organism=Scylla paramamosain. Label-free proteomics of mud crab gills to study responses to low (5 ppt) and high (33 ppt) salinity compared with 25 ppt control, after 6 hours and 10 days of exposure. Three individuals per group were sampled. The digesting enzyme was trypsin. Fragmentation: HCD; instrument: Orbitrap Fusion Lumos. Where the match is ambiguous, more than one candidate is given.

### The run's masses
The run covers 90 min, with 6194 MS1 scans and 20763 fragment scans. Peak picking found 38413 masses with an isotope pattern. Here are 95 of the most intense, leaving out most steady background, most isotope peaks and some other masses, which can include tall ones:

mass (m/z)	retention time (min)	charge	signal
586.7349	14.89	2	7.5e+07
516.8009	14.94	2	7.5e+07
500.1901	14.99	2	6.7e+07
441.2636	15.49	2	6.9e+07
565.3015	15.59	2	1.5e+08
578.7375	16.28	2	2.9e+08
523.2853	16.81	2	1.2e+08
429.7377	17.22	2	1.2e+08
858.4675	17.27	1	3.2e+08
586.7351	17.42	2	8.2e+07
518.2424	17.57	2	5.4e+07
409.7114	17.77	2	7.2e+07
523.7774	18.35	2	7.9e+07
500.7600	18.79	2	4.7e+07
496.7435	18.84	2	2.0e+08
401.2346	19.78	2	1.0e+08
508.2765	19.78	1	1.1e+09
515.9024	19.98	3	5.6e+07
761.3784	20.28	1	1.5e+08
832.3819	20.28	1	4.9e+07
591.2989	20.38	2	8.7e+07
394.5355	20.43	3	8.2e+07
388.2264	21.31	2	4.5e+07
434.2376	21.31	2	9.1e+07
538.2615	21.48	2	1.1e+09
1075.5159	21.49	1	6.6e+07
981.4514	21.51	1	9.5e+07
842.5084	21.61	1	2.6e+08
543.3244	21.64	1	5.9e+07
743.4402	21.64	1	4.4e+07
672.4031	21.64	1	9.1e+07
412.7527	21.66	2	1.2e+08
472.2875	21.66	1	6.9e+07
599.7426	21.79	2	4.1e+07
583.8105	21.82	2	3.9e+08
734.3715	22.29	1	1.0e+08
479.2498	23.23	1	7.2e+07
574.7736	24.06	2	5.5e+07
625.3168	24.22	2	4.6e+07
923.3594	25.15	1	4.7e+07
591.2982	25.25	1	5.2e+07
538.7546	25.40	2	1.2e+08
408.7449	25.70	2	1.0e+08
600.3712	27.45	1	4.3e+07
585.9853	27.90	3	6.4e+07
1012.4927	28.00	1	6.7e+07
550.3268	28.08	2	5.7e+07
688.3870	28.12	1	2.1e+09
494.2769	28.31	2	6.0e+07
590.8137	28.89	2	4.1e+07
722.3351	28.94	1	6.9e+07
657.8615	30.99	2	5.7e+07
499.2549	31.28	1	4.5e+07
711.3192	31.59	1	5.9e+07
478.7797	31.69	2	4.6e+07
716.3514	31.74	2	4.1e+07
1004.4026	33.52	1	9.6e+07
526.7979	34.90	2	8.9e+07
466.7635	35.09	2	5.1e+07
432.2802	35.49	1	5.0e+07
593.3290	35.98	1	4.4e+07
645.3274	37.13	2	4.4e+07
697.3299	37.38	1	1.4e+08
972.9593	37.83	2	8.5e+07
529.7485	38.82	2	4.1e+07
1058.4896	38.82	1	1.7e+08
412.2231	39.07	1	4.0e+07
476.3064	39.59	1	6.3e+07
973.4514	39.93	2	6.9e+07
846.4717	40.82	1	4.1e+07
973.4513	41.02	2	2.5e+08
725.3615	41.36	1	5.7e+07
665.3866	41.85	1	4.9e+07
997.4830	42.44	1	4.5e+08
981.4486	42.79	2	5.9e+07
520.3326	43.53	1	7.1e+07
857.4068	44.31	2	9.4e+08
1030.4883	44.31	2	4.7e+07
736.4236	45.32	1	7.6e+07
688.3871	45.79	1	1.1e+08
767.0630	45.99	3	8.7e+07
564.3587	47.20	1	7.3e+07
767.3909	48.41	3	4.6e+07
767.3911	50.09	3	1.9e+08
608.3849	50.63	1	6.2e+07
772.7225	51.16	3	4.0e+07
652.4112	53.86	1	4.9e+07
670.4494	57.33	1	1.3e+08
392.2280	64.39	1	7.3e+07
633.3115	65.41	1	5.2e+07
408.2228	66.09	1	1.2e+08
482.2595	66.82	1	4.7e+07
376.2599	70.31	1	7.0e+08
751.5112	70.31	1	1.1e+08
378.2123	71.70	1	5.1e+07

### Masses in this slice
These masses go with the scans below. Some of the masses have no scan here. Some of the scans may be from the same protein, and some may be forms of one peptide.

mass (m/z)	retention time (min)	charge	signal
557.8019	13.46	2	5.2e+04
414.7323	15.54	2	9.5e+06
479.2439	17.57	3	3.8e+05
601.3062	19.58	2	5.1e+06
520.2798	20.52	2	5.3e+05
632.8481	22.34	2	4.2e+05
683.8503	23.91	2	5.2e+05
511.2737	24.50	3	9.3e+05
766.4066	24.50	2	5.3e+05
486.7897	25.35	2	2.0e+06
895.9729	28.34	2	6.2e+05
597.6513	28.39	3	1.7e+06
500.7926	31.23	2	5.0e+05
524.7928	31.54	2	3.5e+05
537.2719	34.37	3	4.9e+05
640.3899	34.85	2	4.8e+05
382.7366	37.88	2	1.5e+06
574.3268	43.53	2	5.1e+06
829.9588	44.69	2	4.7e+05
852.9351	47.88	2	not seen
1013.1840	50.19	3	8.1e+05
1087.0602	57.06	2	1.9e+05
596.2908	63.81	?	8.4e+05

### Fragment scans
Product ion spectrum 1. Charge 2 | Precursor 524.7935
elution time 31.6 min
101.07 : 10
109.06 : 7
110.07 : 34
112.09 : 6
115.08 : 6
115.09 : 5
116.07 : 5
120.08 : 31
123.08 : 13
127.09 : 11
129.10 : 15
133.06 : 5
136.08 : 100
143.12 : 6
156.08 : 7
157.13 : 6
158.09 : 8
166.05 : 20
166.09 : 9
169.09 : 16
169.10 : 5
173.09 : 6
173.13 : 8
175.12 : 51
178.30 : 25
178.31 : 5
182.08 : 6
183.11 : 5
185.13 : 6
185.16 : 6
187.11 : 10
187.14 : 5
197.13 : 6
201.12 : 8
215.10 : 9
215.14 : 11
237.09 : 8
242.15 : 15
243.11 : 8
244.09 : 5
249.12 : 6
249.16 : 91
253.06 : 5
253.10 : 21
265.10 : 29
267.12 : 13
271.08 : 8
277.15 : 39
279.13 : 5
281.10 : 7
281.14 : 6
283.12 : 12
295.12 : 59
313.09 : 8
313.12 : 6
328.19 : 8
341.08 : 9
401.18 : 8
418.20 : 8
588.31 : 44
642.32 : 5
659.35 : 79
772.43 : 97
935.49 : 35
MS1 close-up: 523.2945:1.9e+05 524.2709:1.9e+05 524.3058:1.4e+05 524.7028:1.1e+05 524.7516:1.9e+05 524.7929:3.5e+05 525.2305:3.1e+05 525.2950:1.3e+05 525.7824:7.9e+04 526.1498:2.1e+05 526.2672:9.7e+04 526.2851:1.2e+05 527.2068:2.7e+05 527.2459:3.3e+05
Assignments:
136.08  imm Y
772.43  y7
249.16  a2
659.35  y6
175.12  y1
588.31  y5
277.15  b2
935.49  y8
242.15  internal LQ
101.07  imm Q
158.09  y1-NH3
418.20  y3
401.18  y3-NH3
185.13  internal LA
112.09  imm R-NH3
157.13  internal LA-CO
642.32  y6-NH3
244.09  internal QD
Proposed sequence: IYLAGLQDR, probability 0.99
Protein: Malic enzyme (O3P69_009374, A0AAW0SV84)

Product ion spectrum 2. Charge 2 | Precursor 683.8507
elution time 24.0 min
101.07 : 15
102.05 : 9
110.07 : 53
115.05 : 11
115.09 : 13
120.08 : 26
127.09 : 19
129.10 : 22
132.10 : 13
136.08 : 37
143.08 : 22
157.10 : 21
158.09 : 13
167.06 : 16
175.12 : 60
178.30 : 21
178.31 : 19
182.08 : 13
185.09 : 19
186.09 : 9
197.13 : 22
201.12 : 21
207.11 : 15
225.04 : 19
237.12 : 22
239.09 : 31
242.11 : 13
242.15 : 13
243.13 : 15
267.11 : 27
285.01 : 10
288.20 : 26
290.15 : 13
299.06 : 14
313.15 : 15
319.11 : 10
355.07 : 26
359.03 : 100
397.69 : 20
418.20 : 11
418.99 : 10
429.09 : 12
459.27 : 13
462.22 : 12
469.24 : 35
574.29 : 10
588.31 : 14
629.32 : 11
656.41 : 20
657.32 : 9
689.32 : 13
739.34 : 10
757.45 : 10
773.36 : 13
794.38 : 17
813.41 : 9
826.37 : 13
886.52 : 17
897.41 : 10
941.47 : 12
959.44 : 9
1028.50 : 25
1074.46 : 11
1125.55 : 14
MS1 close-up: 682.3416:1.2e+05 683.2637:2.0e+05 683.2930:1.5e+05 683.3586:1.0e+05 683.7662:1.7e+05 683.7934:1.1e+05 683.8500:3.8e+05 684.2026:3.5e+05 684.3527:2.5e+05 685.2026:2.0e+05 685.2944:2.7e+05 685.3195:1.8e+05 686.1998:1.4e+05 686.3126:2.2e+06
Assignments:
110.07  imm H
469.24  y4
1028.50  y11
143.08  b2
1125.55  y12
242.15  b3
115.09  a2
132.10  y1
941.47  y10
102.05  imm E
813.41  y8
Proposed sequence: AAVPSGASTGVHEAL, probability 0.90
Protein: Enolase (O3P69_015261, A0AAW0T5Y7)

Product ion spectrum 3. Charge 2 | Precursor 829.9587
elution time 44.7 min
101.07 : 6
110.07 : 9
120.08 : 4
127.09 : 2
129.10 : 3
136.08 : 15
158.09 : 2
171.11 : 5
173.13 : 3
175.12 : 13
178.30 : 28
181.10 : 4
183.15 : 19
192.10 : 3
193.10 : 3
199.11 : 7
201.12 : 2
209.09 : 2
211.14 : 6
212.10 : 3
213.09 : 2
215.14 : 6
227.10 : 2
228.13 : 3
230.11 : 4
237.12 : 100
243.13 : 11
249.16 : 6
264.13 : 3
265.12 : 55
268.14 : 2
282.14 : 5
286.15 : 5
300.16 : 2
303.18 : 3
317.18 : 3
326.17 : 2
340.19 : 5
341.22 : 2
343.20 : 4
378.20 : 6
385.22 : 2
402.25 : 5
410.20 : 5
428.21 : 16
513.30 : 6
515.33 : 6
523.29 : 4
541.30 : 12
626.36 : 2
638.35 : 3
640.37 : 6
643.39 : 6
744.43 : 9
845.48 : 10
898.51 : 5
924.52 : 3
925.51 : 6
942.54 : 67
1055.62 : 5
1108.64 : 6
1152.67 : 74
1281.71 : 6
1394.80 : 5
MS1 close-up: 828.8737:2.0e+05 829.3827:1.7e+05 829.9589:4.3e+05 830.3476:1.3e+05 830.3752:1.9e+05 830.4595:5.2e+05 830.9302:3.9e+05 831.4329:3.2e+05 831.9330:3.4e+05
Assignments:
237.12  a2
1152.67  y10
942.54  y8
265.12  b2
183.15  internal PI-CO
428.21  internal PTTQ
136.08  imm Y
175.12  y1
541.30  internal PTTQL
243.13  internal LE
845.48  y7
744.43  y6
199.11  internal PT
1281.71  y11
925.51  y8-NH3
640.37  internal PTTQLV
211.14  internal PI
515.33  y4
215.14  internal LE-CO
643.39  y5
378.20  b3
101.07  imm Q
1394.80  y12
1055.62  y9
171.11  internal PT-CO
282.14  internal PTT-H2O
402.25  y3
340.19  internal LEP
286.15  y2-NH3
343.20  internal TQL
230.11  internal TQ
181.10  internal PT-H2O
303.18  y2
228.13  internal VQ
638.35  internal PIPTTQ
924.52  y8-H2O
212.10  internal TQ-H2O
209.09  internal EP-H2O
227.10  internal EP
300.16  internal PTT
626.36  y5-NH3
385.22  y3-NH3
341.22  internal QLV
158.09  y1-NH3
Proposed sequence: TYLEPIPTTQLVQR, probability 0.99
Protein: Proteasome subunit alpha type (O3P69_014374, A0AAW0TBV0)

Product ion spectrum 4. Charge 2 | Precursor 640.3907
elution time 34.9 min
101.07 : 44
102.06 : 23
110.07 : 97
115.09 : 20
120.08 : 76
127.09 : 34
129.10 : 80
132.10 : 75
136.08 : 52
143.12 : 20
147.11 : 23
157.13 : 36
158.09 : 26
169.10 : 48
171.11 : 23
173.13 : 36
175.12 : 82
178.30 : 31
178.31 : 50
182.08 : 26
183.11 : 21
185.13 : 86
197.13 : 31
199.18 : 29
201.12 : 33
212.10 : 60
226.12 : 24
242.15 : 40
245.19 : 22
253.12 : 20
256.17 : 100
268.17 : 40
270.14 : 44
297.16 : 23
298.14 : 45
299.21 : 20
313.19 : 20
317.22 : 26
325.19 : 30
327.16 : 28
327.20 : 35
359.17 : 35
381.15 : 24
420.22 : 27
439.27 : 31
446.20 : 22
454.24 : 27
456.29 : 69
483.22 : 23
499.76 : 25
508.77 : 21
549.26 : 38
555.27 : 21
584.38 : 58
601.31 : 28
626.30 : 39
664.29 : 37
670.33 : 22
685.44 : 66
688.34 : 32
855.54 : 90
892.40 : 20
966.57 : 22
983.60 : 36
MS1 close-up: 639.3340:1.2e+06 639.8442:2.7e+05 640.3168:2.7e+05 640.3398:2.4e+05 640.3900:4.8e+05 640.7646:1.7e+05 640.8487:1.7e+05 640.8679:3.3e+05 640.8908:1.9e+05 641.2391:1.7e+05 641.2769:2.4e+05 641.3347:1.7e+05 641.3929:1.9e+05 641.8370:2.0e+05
Assignments:
256.17  b3
185.13  b2
129.10  y1-H2O
584.38  y6
157.13  a2
327.20  b4
317.22  y3
147.11  y1
299.21  y3-H2O
Proposed sequence: ALAAVAAGAPAVGIK, probability 0.70
Protein: Proteasome subunit alpha type (O3P69_014374, A0AAW0TBV0), if the peptide is right

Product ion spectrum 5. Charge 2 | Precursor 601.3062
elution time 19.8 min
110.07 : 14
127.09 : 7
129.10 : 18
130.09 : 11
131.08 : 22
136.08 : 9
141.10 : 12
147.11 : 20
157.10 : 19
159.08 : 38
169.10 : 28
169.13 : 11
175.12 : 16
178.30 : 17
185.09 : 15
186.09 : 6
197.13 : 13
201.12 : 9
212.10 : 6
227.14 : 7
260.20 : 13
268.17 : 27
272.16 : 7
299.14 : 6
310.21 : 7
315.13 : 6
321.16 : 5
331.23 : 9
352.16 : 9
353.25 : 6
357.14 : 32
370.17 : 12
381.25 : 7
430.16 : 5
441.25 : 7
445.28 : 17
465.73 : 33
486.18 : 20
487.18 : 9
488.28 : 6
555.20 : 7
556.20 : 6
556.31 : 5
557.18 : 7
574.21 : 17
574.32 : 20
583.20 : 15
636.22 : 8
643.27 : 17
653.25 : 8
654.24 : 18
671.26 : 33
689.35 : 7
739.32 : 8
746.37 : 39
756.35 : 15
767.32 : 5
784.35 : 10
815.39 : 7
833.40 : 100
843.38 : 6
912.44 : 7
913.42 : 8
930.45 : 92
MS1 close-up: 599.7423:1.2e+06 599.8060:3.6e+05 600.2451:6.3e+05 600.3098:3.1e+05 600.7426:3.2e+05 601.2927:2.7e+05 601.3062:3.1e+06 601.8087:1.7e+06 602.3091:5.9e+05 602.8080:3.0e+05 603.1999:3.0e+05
Assignments:
833.40  y8
930.45  y9
746.37  y7
159.08  b2
465.73  y9²⁺
357.14  internal PSGD
131.08  a2
147.11  y1
574.32  y5
486.18  internal PSGDE
157.10  internal PS-CO
129.10  y1-H2O
445.28  y4
185.09  internal PS
260.20  y2
130.09  y1-NH3
331.23  y3
739.32  b8-H2O
913.42  y9-NH3
272.16  b3
689.35  y6
912.44  y9-H2O
815.39  y8-H2O
315.13  internal ENA
186.09  internal NA
430.16  internal DENA
556.31  y5-H2O
Proposed sequence: SAIPSGDENALK, probability 0.99
Protein: Cathepsin L1-like (O3P69_019055, A0AAW0T869)

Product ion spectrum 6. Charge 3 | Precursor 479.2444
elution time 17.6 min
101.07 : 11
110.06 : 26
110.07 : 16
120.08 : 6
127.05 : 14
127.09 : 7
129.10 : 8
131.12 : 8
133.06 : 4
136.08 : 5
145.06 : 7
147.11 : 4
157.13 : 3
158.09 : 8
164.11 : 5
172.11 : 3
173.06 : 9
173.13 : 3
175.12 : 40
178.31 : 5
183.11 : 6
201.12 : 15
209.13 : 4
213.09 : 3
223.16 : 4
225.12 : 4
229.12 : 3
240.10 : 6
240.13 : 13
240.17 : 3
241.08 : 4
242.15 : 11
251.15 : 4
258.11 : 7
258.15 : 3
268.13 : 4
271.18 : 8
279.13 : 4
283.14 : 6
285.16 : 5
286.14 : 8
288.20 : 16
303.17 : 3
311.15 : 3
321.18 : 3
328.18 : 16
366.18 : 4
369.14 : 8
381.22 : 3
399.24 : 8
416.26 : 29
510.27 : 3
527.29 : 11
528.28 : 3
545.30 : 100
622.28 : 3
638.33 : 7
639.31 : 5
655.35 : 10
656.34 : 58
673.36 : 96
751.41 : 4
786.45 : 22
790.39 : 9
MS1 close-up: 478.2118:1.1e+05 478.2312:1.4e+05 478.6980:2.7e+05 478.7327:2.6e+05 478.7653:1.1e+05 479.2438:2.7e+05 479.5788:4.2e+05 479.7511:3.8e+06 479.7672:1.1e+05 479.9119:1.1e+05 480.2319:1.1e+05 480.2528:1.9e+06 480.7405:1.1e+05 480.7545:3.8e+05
Assignments: no ion series assigned
Proposed sequence: not identified

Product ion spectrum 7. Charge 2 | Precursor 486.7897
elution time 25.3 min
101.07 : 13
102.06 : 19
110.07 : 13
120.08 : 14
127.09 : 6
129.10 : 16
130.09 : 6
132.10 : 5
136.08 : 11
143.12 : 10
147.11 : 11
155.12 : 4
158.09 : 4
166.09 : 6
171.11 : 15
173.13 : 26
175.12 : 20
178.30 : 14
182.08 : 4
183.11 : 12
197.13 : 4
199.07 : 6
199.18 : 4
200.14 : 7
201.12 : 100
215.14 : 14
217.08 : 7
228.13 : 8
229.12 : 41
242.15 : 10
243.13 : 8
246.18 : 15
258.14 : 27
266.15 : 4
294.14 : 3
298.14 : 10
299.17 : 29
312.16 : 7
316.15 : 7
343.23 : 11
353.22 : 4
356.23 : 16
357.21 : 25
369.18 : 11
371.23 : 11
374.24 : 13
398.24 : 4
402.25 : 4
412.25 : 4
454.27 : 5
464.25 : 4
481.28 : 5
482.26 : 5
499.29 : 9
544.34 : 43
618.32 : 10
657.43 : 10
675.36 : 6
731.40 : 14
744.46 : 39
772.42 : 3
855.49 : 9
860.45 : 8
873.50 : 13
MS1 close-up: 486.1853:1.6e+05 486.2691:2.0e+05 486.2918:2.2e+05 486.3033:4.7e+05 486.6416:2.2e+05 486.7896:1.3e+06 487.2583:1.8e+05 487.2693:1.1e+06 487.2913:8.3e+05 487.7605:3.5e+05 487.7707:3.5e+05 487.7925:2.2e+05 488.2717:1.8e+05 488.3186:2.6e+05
Assignments:
201.12  a2
544.34  y5
229.12  b2
744.46  y7
299.17  internal GLQ
258.14  internal SLG
357.21  y3-NH3
102.06  imm E
356.23  y3-H2O
129.10  y1-H2O
171.11  internal LG
246.18  y2
374.24  y3
101.07  imm Q
873.50  y8
371.23  internal SLGL
147.11  y1
242.15  internal LQ
657.43  y6
143.12  internal LG-CO
298.14  b3-H2O
855.49  y8-H2O
228.13  internal QV
200.14  internal QV-CO
316.15  b3
217.08  internal ES
130.09  y1-NH3
199.07  internal ES-H2O
398.24  internal GLQV
412.25  internal LGLQ
Proposed sequence: VESLGLQVK, probability 0.99
Protein: Carboxypeptidase (O3P69_016887, A0AAW0T013)

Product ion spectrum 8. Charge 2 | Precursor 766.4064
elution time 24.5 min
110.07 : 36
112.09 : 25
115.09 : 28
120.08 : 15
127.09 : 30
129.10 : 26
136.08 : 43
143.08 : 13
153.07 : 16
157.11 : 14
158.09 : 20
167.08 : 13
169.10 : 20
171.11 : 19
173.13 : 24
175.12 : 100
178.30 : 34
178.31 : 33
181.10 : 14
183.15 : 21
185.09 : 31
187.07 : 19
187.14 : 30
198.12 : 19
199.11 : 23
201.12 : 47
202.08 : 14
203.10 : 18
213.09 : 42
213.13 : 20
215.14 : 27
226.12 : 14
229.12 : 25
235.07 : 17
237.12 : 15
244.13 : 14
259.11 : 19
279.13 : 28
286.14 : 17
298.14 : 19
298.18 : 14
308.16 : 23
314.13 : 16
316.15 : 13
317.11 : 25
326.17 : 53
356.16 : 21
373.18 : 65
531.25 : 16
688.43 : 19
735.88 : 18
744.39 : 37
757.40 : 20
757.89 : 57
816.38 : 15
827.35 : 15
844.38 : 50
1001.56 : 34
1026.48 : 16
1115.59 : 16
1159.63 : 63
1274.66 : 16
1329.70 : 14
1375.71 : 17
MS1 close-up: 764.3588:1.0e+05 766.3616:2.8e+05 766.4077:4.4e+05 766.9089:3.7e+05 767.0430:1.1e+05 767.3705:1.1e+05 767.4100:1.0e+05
Assignments:
175.12  y1
373.18  b3
1159.63  y11
757.89  prec-NH3²⁺
844.38  b8
1001.56  y9
112.09  imm R-NH3
356.16  b3-NH3
158.09  y1-NH3
757.40  prec-H2O²⁺
688.43  y6
286.14  internal TPS
1375.71  y13
314.13  internal PSE
531.25  b5
1026.48  b10-H2O
1274.66  y12
816.38  a8
827.35  b8-NH3
157.11  y1-H2O
Proposed sequence: RTDGTPSEISVTLR, probability 0.90
Protein: Alpha-galactosidase (O3P69_012540, A0AAW0SID6)

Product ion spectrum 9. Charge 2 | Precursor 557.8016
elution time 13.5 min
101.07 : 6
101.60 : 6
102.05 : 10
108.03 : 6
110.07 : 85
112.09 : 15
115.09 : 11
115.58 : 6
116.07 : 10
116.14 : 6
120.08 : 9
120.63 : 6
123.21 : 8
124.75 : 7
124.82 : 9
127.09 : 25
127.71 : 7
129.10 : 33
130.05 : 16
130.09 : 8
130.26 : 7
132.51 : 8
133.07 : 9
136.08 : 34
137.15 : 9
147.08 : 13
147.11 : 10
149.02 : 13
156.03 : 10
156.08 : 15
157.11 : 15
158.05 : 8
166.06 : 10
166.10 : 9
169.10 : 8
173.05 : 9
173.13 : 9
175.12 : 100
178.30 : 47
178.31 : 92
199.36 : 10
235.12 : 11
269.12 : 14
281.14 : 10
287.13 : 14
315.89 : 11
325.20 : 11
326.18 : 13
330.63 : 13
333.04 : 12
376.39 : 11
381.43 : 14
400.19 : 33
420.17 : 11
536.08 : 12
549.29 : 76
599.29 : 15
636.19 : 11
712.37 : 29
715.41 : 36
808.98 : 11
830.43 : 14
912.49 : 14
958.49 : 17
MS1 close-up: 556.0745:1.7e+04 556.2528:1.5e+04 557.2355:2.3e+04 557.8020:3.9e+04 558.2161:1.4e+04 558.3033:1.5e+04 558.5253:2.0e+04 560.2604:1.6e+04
Assignments:
175.12  y1
549.29  prec-NH3²⁺
715.41  y6
400.19  b3
712.37  b6
958.49  y8
599.29  b5
157.11  y1-H2O
112.09  imm R-NH3
830.43  y7
287.13  y2-NH3
102.05  imm E
101.07  imm Q
Proposed sequence: RQDQALVER, probability 0.99
Protein: Uncharacterized protein (O3P69_015884, A0AAW0T7W8)

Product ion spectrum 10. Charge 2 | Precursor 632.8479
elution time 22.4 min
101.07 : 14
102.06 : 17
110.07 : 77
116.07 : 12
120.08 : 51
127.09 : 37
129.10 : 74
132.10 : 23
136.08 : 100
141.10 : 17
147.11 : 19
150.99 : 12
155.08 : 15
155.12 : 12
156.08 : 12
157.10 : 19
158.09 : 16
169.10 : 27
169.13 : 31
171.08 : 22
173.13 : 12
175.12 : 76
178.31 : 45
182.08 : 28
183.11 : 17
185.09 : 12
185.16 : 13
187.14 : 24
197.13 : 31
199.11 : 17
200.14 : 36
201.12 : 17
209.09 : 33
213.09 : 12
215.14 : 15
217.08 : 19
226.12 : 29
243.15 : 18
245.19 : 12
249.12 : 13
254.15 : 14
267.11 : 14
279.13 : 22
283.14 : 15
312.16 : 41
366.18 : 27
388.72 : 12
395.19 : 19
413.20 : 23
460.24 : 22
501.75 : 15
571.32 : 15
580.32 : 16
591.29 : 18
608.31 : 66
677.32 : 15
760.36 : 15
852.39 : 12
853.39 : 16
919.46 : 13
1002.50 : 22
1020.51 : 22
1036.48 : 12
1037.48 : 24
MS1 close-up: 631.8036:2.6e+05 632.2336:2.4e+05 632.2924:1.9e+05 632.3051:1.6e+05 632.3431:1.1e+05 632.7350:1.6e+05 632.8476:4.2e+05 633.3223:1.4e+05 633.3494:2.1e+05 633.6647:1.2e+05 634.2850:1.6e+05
Assignments:
110.07  imm H
608.31  b5
312.16  internal PVD
226.12  b2-NH3
366.18  internal VEH
413.20  internal PVDT
132.10  y1
1020.51  b9
460.24  b8²⁺
1002.50  b9-H2O
243.15  b2
591.29  b5-NH3
102.06  imm E
580.32  a5
501.75  b9-H2O²⁺
919.46  b8
245.19  y2
Proposed sequence: NKVEHPVDTIL, probability 0.98
Protein: Adenine phosphoribosyltransferase (O3P69_006811, A0AAW0U1Y5)

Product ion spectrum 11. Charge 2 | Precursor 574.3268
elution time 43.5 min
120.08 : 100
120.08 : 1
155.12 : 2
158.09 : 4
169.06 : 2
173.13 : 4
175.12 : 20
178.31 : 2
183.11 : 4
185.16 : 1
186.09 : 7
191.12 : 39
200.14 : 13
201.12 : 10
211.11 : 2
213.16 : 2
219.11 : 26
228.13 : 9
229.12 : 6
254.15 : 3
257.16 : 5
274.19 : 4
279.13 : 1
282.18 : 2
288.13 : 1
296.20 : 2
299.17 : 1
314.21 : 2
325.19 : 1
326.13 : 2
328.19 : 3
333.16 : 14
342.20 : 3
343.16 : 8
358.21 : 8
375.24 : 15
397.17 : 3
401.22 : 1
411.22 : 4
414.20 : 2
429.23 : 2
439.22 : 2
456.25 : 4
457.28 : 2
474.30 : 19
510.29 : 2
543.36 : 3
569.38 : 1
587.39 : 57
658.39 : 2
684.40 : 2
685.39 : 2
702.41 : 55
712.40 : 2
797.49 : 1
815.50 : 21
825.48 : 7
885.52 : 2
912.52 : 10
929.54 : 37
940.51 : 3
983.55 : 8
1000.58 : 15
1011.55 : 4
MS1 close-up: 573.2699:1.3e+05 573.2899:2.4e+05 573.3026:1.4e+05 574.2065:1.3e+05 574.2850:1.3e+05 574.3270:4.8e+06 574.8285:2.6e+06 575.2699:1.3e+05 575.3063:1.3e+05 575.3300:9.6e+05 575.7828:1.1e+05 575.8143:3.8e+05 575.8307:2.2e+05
Assignments:
120.08  imm F
587.39  y5
702.41  y6
191.12  a2
929.54  y8
219.11  b2
815.50  y7
175.12  y1
474.30  y4
1000.58  y9
375.24  y3
333.16  b3
200.14  internal NL-CO
912.52  y8-NH3
201.12  internal VT
228.13  internal NL
358.21  y3-NH3
343.16  internal NLD
983.55  y9-NH3
186.09  internal AN
229.12  internal LD
257.16  y2-NH3
173.13  internal VT-CO
274.19  y2
183.11  internal VT-H2O
456.25  internal NLDL
158.09  y1-NH3
328.19  internal DLV
342.20  internal LDL
685.39  y6-NH3
429.23  internal DLVT
684.40  y6-H2O
457.28  y4-NH3
414.20  internal ANLD
314.21  internal LVT
213.16  internal LV
296.20  internal LVT-H2O
299.17  internal ANL
797.49  y7-H2O
185.16  internal LV-CO
569.38  y5-H2O
Proposed sequence: FANLDLVTVR, probability 0.99
Protein: Carboxypeptidase (O3P69_016887, A0AAW0T013)

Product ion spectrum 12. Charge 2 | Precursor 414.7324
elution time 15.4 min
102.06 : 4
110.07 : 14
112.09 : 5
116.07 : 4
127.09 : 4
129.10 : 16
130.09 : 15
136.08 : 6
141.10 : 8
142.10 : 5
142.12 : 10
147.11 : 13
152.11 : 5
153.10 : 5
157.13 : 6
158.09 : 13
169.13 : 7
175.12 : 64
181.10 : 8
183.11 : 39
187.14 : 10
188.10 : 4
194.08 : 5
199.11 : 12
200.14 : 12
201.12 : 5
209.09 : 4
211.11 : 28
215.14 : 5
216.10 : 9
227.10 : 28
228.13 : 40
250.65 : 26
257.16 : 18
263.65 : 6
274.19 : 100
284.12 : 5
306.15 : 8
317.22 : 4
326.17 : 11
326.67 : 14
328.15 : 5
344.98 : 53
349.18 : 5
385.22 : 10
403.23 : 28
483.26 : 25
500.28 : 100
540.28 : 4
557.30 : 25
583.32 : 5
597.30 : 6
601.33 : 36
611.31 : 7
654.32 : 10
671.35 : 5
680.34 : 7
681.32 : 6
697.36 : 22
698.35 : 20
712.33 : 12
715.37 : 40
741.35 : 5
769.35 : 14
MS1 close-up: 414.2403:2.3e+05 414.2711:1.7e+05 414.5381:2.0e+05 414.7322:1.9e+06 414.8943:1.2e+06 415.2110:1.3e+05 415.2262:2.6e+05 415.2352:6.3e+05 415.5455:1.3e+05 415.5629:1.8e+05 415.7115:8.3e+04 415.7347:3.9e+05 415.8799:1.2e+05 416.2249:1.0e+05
Assignments:
274.19  y2
500.28  y4
175.12  y1
715.37  y6
228.13  b2
601.33  y5
403.23  y3
211.11  b2-NH3
227.10  internal PE
250.65  y4²⁺
483.26  y4-NH3
697.36  y6-H2O
698.35  y6-NH3
257.16  y2-NH3
158.09  y1-NH3
199.11  internal TP
200.14  a2
326.17  internal PEV
385.22  y3-H2O
216.10  internal NT
181.10  internal TP-H2O
583.32  y5-H2O
112.09  imm R-NH3
328.15  internal TPE
349.18  y6-H2O²⁺
102.06  imm E
188.10  internal NT-CO
209.09  internal PE-H2O
Proposed sequence: LNTPEVR, probability 0.99
Protein: Carboxypeptidase (O3P69_016887, A0AAW0T013)

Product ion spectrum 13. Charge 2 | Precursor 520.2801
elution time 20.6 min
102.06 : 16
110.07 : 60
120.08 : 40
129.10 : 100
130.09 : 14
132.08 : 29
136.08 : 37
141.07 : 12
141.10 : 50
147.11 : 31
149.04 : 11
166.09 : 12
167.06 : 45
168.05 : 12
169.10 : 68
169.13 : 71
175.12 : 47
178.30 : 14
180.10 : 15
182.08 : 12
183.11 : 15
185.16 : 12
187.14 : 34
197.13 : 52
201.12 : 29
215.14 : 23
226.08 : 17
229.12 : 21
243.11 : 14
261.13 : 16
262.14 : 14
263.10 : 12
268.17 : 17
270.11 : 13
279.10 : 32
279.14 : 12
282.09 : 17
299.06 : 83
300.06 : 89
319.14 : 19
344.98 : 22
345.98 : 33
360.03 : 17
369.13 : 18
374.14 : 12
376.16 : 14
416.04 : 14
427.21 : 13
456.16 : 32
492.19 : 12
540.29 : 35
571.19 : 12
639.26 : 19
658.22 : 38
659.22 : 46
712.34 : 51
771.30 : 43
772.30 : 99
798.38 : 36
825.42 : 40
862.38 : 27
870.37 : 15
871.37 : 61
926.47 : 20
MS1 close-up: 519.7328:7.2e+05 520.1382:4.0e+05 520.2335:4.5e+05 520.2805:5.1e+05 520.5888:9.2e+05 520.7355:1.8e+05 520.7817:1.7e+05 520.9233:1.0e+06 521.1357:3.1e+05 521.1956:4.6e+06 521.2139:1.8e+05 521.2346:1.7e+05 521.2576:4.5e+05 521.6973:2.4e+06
Assignments:
110.07  imm H
197.13  b2-H2O
712.34  y6
175.12  y1
825.42  y7
540.29  y4
187.14  a2
215.14  b2
926.47  y8
427.21  y3
Proposed sequence: LTLGDIHDR, probability 0.99
Protein: Beta-galactosidase (O3P69_016055, A0AAW0TC69)

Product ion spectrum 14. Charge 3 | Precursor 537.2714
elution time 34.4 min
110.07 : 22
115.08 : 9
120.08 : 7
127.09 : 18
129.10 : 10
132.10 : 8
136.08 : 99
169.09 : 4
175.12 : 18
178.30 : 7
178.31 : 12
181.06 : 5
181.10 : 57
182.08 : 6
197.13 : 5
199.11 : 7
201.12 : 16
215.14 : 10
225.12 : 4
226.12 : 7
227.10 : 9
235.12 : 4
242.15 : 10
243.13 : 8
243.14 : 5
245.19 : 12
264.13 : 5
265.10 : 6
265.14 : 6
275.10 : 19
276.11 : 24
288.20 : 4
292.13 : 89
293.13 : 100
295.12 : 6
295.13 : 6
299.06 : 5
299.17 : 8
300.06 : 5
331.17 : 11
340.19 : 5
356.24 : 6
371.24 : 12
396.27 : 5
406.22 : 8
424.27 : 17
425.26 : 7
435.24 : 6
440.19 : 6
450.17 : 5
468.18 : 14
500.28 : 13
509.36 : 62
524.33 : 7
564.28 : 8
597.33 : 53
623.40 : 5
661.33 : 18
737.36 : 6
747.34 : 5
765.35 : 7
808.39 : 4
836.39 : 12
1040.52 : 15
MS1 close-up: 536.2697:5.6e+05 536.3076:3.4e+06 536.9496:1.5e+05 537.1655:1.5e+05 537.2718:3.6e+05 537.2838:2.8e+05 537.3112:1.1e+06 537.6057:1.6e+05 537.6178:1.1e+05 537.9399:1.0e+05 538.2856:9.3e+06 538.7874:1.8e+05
Assignments:
597.33  y5-CH4SO
110.07  imm H
175.12  y1
661.33  y5
468.18  b4
500.28  y4-CH4SO
836.39  b8
371.24  y3-CH4SO
331.17  y5²⁺
564.28  y4
299.17  y5-CH4SO²⁺
765.35  b7
440.19  a4
435.24  y3
737.36  a7
450.17  b4-H2O
747.34  b7-H2O
808.39  a8
Proposed sequence: NDTHPSLAIPELM(+15.99)R, probability 0.90
Protein: Alpha-1,4 glucan phosphorylase (O3P69_009645, A0AAW0SUC6)

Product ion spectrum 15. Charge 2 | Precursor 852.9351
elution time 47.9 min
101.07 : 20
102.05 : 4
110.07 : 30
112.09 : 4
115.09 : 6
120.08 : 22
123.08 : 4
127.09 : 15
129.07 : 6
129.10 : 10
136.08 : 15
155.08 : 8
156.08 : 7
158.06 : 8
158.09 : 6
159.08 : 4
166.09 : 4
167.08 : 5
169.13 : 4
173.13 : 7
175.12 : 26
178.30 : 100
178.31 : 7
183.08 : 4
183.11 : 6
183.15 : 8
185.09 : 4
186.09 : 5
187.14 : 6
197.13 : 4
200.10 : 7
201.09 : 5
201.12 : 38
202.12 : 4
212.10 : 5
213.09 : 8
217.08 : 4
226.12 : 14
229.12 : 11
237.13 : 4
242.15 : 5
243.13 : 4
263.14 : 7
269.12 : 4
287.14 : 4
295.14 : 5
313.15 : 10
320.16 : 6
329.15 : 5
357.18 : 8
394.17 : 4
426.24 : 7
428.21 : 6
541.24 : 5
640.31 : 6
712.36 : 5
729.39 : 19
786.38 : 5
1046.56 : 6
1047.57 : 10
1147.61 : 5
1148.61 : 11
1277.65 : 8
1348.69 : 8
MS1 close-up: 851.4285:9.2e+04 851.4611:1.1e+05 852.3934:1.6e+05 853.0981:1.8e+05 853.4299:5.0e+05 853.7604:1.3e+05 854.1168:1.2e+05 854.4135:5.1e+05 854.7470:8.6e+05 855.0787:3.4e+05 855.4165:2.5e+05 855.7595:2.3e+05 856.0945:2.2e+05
Assignments:
201.12  a2
175.12  y1
120.08  imm F
101.07  imm Q
729.39  y6
229.12  b2
1148.61  y10+i
1047.57  y9+i
313.15  internal PSQ
357.18  b3
426.24  internal LPSQ
428.21  b4
1046.56  y9
158.09  y1-NH3
712.36  y6-NH3
329.15  internal QAE
295.14  internal PSQ-H2O
1147.61  y10
287.14  y2-NH3
102.05  imm E
112.09  imm R-NH3
Proposed sequence: DIQAETGFLPSQIER isolated at M+1, probability 0.99
Protein: EF-hand domain-containing protein (O3P69_015767, A0AAW0T7H7)

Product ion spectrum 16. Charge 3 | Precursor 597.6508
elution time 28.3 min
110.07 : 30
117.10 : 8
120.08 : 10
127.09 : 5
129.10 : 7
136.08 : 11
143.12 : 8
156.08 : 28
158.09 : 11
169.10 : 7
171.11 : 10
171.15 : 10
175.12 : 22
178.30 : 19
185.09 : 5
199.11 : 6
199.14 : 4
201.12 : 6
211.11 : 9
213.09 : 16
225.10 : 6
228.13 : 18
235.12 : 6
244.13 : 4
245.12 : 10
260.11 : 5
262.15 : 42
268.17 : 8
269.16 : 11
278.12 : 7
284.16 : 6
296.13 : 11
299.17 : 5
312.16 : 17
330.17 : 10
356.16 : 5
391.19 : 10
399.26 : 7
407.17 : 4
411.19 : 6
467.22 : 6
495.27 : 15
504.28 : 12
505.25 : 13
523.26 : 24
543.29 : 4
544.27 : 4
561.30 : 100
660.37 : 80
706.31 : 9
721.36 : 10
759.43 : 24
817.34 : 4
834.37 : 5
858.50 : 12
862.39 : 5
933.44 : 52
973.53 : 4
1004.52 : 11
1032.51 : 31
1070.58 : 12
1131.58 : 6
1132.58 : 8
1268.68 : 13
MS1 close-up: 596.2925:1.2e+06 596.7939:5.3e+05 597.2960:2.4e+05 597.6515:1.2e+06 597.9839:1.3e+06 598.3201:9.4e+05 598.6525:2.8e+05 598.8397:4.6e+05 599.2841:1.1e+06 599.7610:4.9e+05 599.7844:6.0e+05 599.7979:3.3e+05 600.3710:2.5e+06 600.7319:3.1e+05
Assignments:
561.30  y5
660.37  y6
933.44  b9
262.15  y2
1032.51  b10
110.07  imm H
759.43  y7
523.26  b5
175.12  y1
228.13  b2
312.16  internal PDV
213.09  internal PD
495.27  a5
1268.68  y12
505.25  b5-H2O
1070.58  y10
504.28  y4
858.50  y8
158.09  y1-NH3
296.13  internal ASH
1004.52  a10
330.17  internal LES
721.36  b7
245.12  y2-NH3
171.11  internal GL
171.15  internal VV-CO
391.19  y3
211.11  b2-NH3
143.12  internal GL-CO
1132.58  b11+i
278.12  internal ASH-H2O
199.11  internal PT
411.19  internal PTPD
235.12  internal HP
1131.58  b11
467.22  b9²⁺
225.10  internal SH
185.09  internal PD-CO
299.17  b3
543.29  y5-H2O
244.13  y4-NH3²⁺
544.27  y5-NH3
199.14  internal VV
973.53  y9
Proposed sequence: VQASHPTPDVVVGLESR, probability 0.99
Protein: Adenine phosphoribosyltransferase (O3P69_006811, A0AAW0U1Y5)

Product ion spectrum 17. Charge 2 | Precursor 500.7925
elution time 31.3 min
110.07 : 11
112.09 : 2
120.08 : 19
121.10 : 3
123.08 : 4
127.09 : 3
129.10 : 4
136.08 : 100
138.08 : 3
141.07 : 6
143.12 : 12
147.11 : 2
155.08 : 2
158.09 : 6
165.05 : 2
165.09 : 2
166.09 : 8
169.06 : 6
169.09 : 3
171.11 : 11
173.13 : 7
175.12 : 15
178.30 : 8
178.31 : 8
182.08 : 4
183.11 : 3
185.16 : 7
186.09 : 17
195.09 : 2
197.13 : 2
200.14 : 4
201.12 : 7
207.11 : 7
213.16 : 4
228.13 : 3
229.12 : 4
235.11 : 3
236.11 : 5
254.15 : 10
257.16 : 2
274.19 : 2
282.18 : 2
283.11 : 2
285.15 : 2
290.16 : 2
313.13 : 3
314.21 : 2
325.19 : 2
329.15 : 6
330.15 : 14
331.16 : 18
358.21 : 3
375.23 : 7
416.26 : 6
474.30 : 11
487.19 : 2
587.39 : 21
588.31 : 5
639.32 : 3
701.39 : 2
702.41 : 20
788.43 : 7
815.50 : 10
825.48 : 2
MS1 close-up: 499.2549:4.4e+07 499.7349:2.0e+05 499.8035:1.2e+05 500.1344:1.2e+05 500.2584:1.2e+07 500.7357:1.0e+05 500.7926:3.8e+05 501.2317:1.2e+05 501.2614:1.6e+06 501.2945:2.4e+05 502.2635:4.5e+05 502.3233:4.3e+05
Relative to scan 11, this peptide measures about 147.07 Da lighter. The peaks in common include scan 11's y1, y2, y3, y4, y5, y6 and y7. Moved by the same mass: scan 11's b3 to 186.09 (b2 here).
Assignments:
587.39  y5
702.41  y6
186.09  b2
175.12  y1
474.30  y4
815.50  y7
375.23  y3
169.06  b2-NH3
158.09  a2
358.21  y3-NH3
274.19  y2
257.16  y2-NH3
112.09  imm R-NH3
314.21  internal LVT
Proposed sequence: ANLDLVTVR, probability 0.99
Protein: Carboxypeptidase (O3P69_016887, A0AAW0T013)

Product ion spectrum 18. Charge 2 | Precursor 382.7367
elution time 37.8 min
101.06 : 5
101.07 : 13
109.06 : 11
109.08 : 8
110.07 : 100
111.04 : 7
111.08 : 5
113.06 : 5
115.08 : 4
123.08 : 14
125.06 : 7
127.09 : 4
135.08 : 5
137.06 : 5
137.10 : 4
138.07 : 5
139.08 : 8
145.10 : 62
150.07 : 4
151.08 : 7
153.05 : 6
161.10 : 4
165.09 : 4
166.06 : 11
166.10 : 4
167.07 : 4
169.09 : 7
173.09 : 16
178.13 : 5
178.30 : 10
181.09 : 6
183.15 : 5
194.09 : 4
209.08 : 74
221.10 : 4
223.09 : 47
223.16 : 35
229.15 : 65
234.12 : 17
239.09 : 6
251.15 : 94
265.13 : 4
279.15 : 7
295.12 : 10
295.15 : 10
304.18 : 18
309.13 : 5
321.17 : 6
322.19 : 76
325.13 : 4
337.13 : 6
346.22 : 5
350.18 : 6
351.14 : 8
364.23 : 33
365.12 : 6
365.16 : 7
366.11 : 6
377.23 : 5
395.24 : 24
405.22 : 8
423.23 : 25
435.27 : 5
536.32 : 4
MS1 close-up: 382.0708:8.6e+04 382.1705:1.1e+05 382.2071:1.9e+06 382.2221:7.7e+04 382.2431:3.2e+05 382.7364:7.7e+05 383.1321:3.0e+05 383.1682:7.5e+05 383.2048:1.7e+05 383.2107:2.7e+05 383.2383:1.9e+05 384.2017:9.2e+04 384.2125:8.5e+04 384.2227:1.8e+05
Assignments: no ion series assigned
Proposed sequence: unknown

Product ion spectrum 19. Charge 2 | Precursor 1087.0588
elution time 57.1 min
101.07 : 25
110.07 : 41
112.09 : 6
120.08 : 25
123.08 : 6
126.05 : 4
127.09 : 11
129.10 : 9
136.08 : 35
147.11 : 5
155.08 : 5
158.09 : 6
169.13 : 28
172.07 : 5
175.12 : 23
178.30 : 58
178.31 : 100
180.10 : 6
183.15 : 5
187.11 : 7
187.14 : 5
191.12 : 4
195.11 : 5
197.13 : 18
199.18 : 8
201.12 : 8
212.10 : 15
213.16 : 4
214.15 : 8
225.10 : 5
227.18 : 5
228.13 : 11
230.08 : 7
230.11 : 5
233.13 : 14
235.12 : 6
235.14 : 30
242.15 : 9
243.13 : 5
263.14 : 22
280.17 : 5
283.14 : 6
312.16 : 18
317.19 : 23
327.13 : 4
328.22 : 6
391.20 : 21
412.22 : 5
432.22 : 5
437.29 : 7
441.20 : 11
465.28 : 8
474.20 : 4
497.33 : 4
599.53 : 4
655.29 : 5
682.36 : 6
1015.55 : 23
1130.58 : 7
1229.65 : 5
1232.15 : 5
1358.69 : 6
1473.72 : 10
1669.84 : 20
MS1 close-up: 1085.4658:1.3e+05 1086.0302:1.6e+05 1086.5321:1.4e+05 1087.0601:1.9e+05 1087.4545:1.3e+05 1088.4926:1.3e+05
Assignments:
136.08  imm Y
235.14  a2
101.07  imm Q
1015.55  y9
175.12  y1
317.19  y3
263.14  b2
391.20  b3
1669.84  y15
312.16  internal PVD
441.20  internal PVDE
1473.72  y13
1130.58  y10
1358.69  y12
158.09  y1-NH3
112.09  imm R-NH3
432.22  y4
1229.65  y11
655.29  internal PVDEVD
Proposed sequence: YVQLPVDEVDTQLLQDAAR, probability 0.99
Protein: U6 snRNA-associated Sm-like protein LSm2 (O3P69_011590, A0AAW0T8F3)

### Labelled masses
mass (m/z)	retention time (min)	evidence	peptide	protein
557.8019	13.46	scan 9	RQDQALVER	Uncharacterized protein (A0AAW0T7W8)
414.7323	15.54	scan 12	LNTPEVR	Carboxypeptidase (A0AAW0T013)
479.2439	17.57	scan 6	no label	-
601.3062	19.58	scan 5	SAIPSGDENALK	Cathepsin L1-like (A0AAW0T869)
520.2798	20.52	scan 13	LTLGDIHDR	Beta-galactosidase (A0AAW0TC69)
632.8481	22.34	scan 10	NKVEHPVDTIL	Adenine phosphoribosyltransferase (A0AAW0U1Y5)
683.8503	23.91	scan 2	AAVPSGASTGVHEAL	Enolase (A0AAW0T5Y7)
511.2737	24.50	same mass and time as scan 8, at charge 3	RTDGTPSEISVTLR	Alpha-galactosidase (A0AAW0SID6)
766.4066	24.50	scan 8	RTDGTPSEISVTLR	Alpha-galactosidase (A0AAW0SID6)
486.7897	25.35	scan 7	VESLGLQVK	Carboxypeptidase (A0AAW0T013)
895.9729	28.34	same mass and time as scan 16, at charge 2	VQASHPTPDVVVGLESR	Adenine phosphoribosyltransferase (A0AAW0U1Y5)
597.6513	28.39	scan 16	VQASHPTPDVVVGLESR	Adenine phosphoribosyltransferase (A0AAW0U1Y5)
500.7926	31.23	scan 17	ANLDLVTVR	Carboxypeptidase (A0AAW0T013)
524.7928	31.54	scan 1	IYLAGLQDR	Malic enzyme (A0AAW0SV84)
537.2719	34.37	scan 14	NDTHPSLAIPELM(+15.99)R	Alpha-1,4 glucan phosphorylase (A0AAW0SUC6)
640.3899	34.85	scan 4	ALAAVAAGAPAVGIK (uncertain)	Proteasome subunit alpha type (A0AAW0TBV0), if the peptide is right
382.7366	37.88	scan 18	no label	-
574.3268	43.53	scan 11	FANLDLVTVR	Carboxypeptidase (A0AAW0T013)
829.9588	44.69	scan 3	TYLEPIPTTQLVQR	Proteasome subunit alpha type (A0AAW0TBV0)
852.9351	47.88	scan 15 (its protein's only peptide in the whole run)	DIQAETGFLPSQIER isolated at M+1	EF-hand domain-containing protein (A0AAW0T7H7) (rests on one peptide)
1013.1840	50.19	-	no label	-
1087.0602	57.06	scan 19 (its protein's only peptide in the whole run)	YVQLPVDEVDTQLLQDAAR	U6 snRNA-associated Sm-like protein LSm2 (A0AAW0T8F3) (rests on one peptide)
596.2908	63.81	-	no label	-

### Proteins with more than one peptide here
- Scans 7, 11, 12 and 17: 4 peptides of Carboxypeptidase (O3P69_016887, A0AAW0T013). These scans cover residues 324-330, 393-401 and 420-429 of its 456 residues.
- Scans 10 and 16: 2 peptides of Adenine phosphoribosyltransferase (O3P69_006811, A0AAW0U1Y5). These scans cover residues 76-92 and 191-201 of its 203 residues.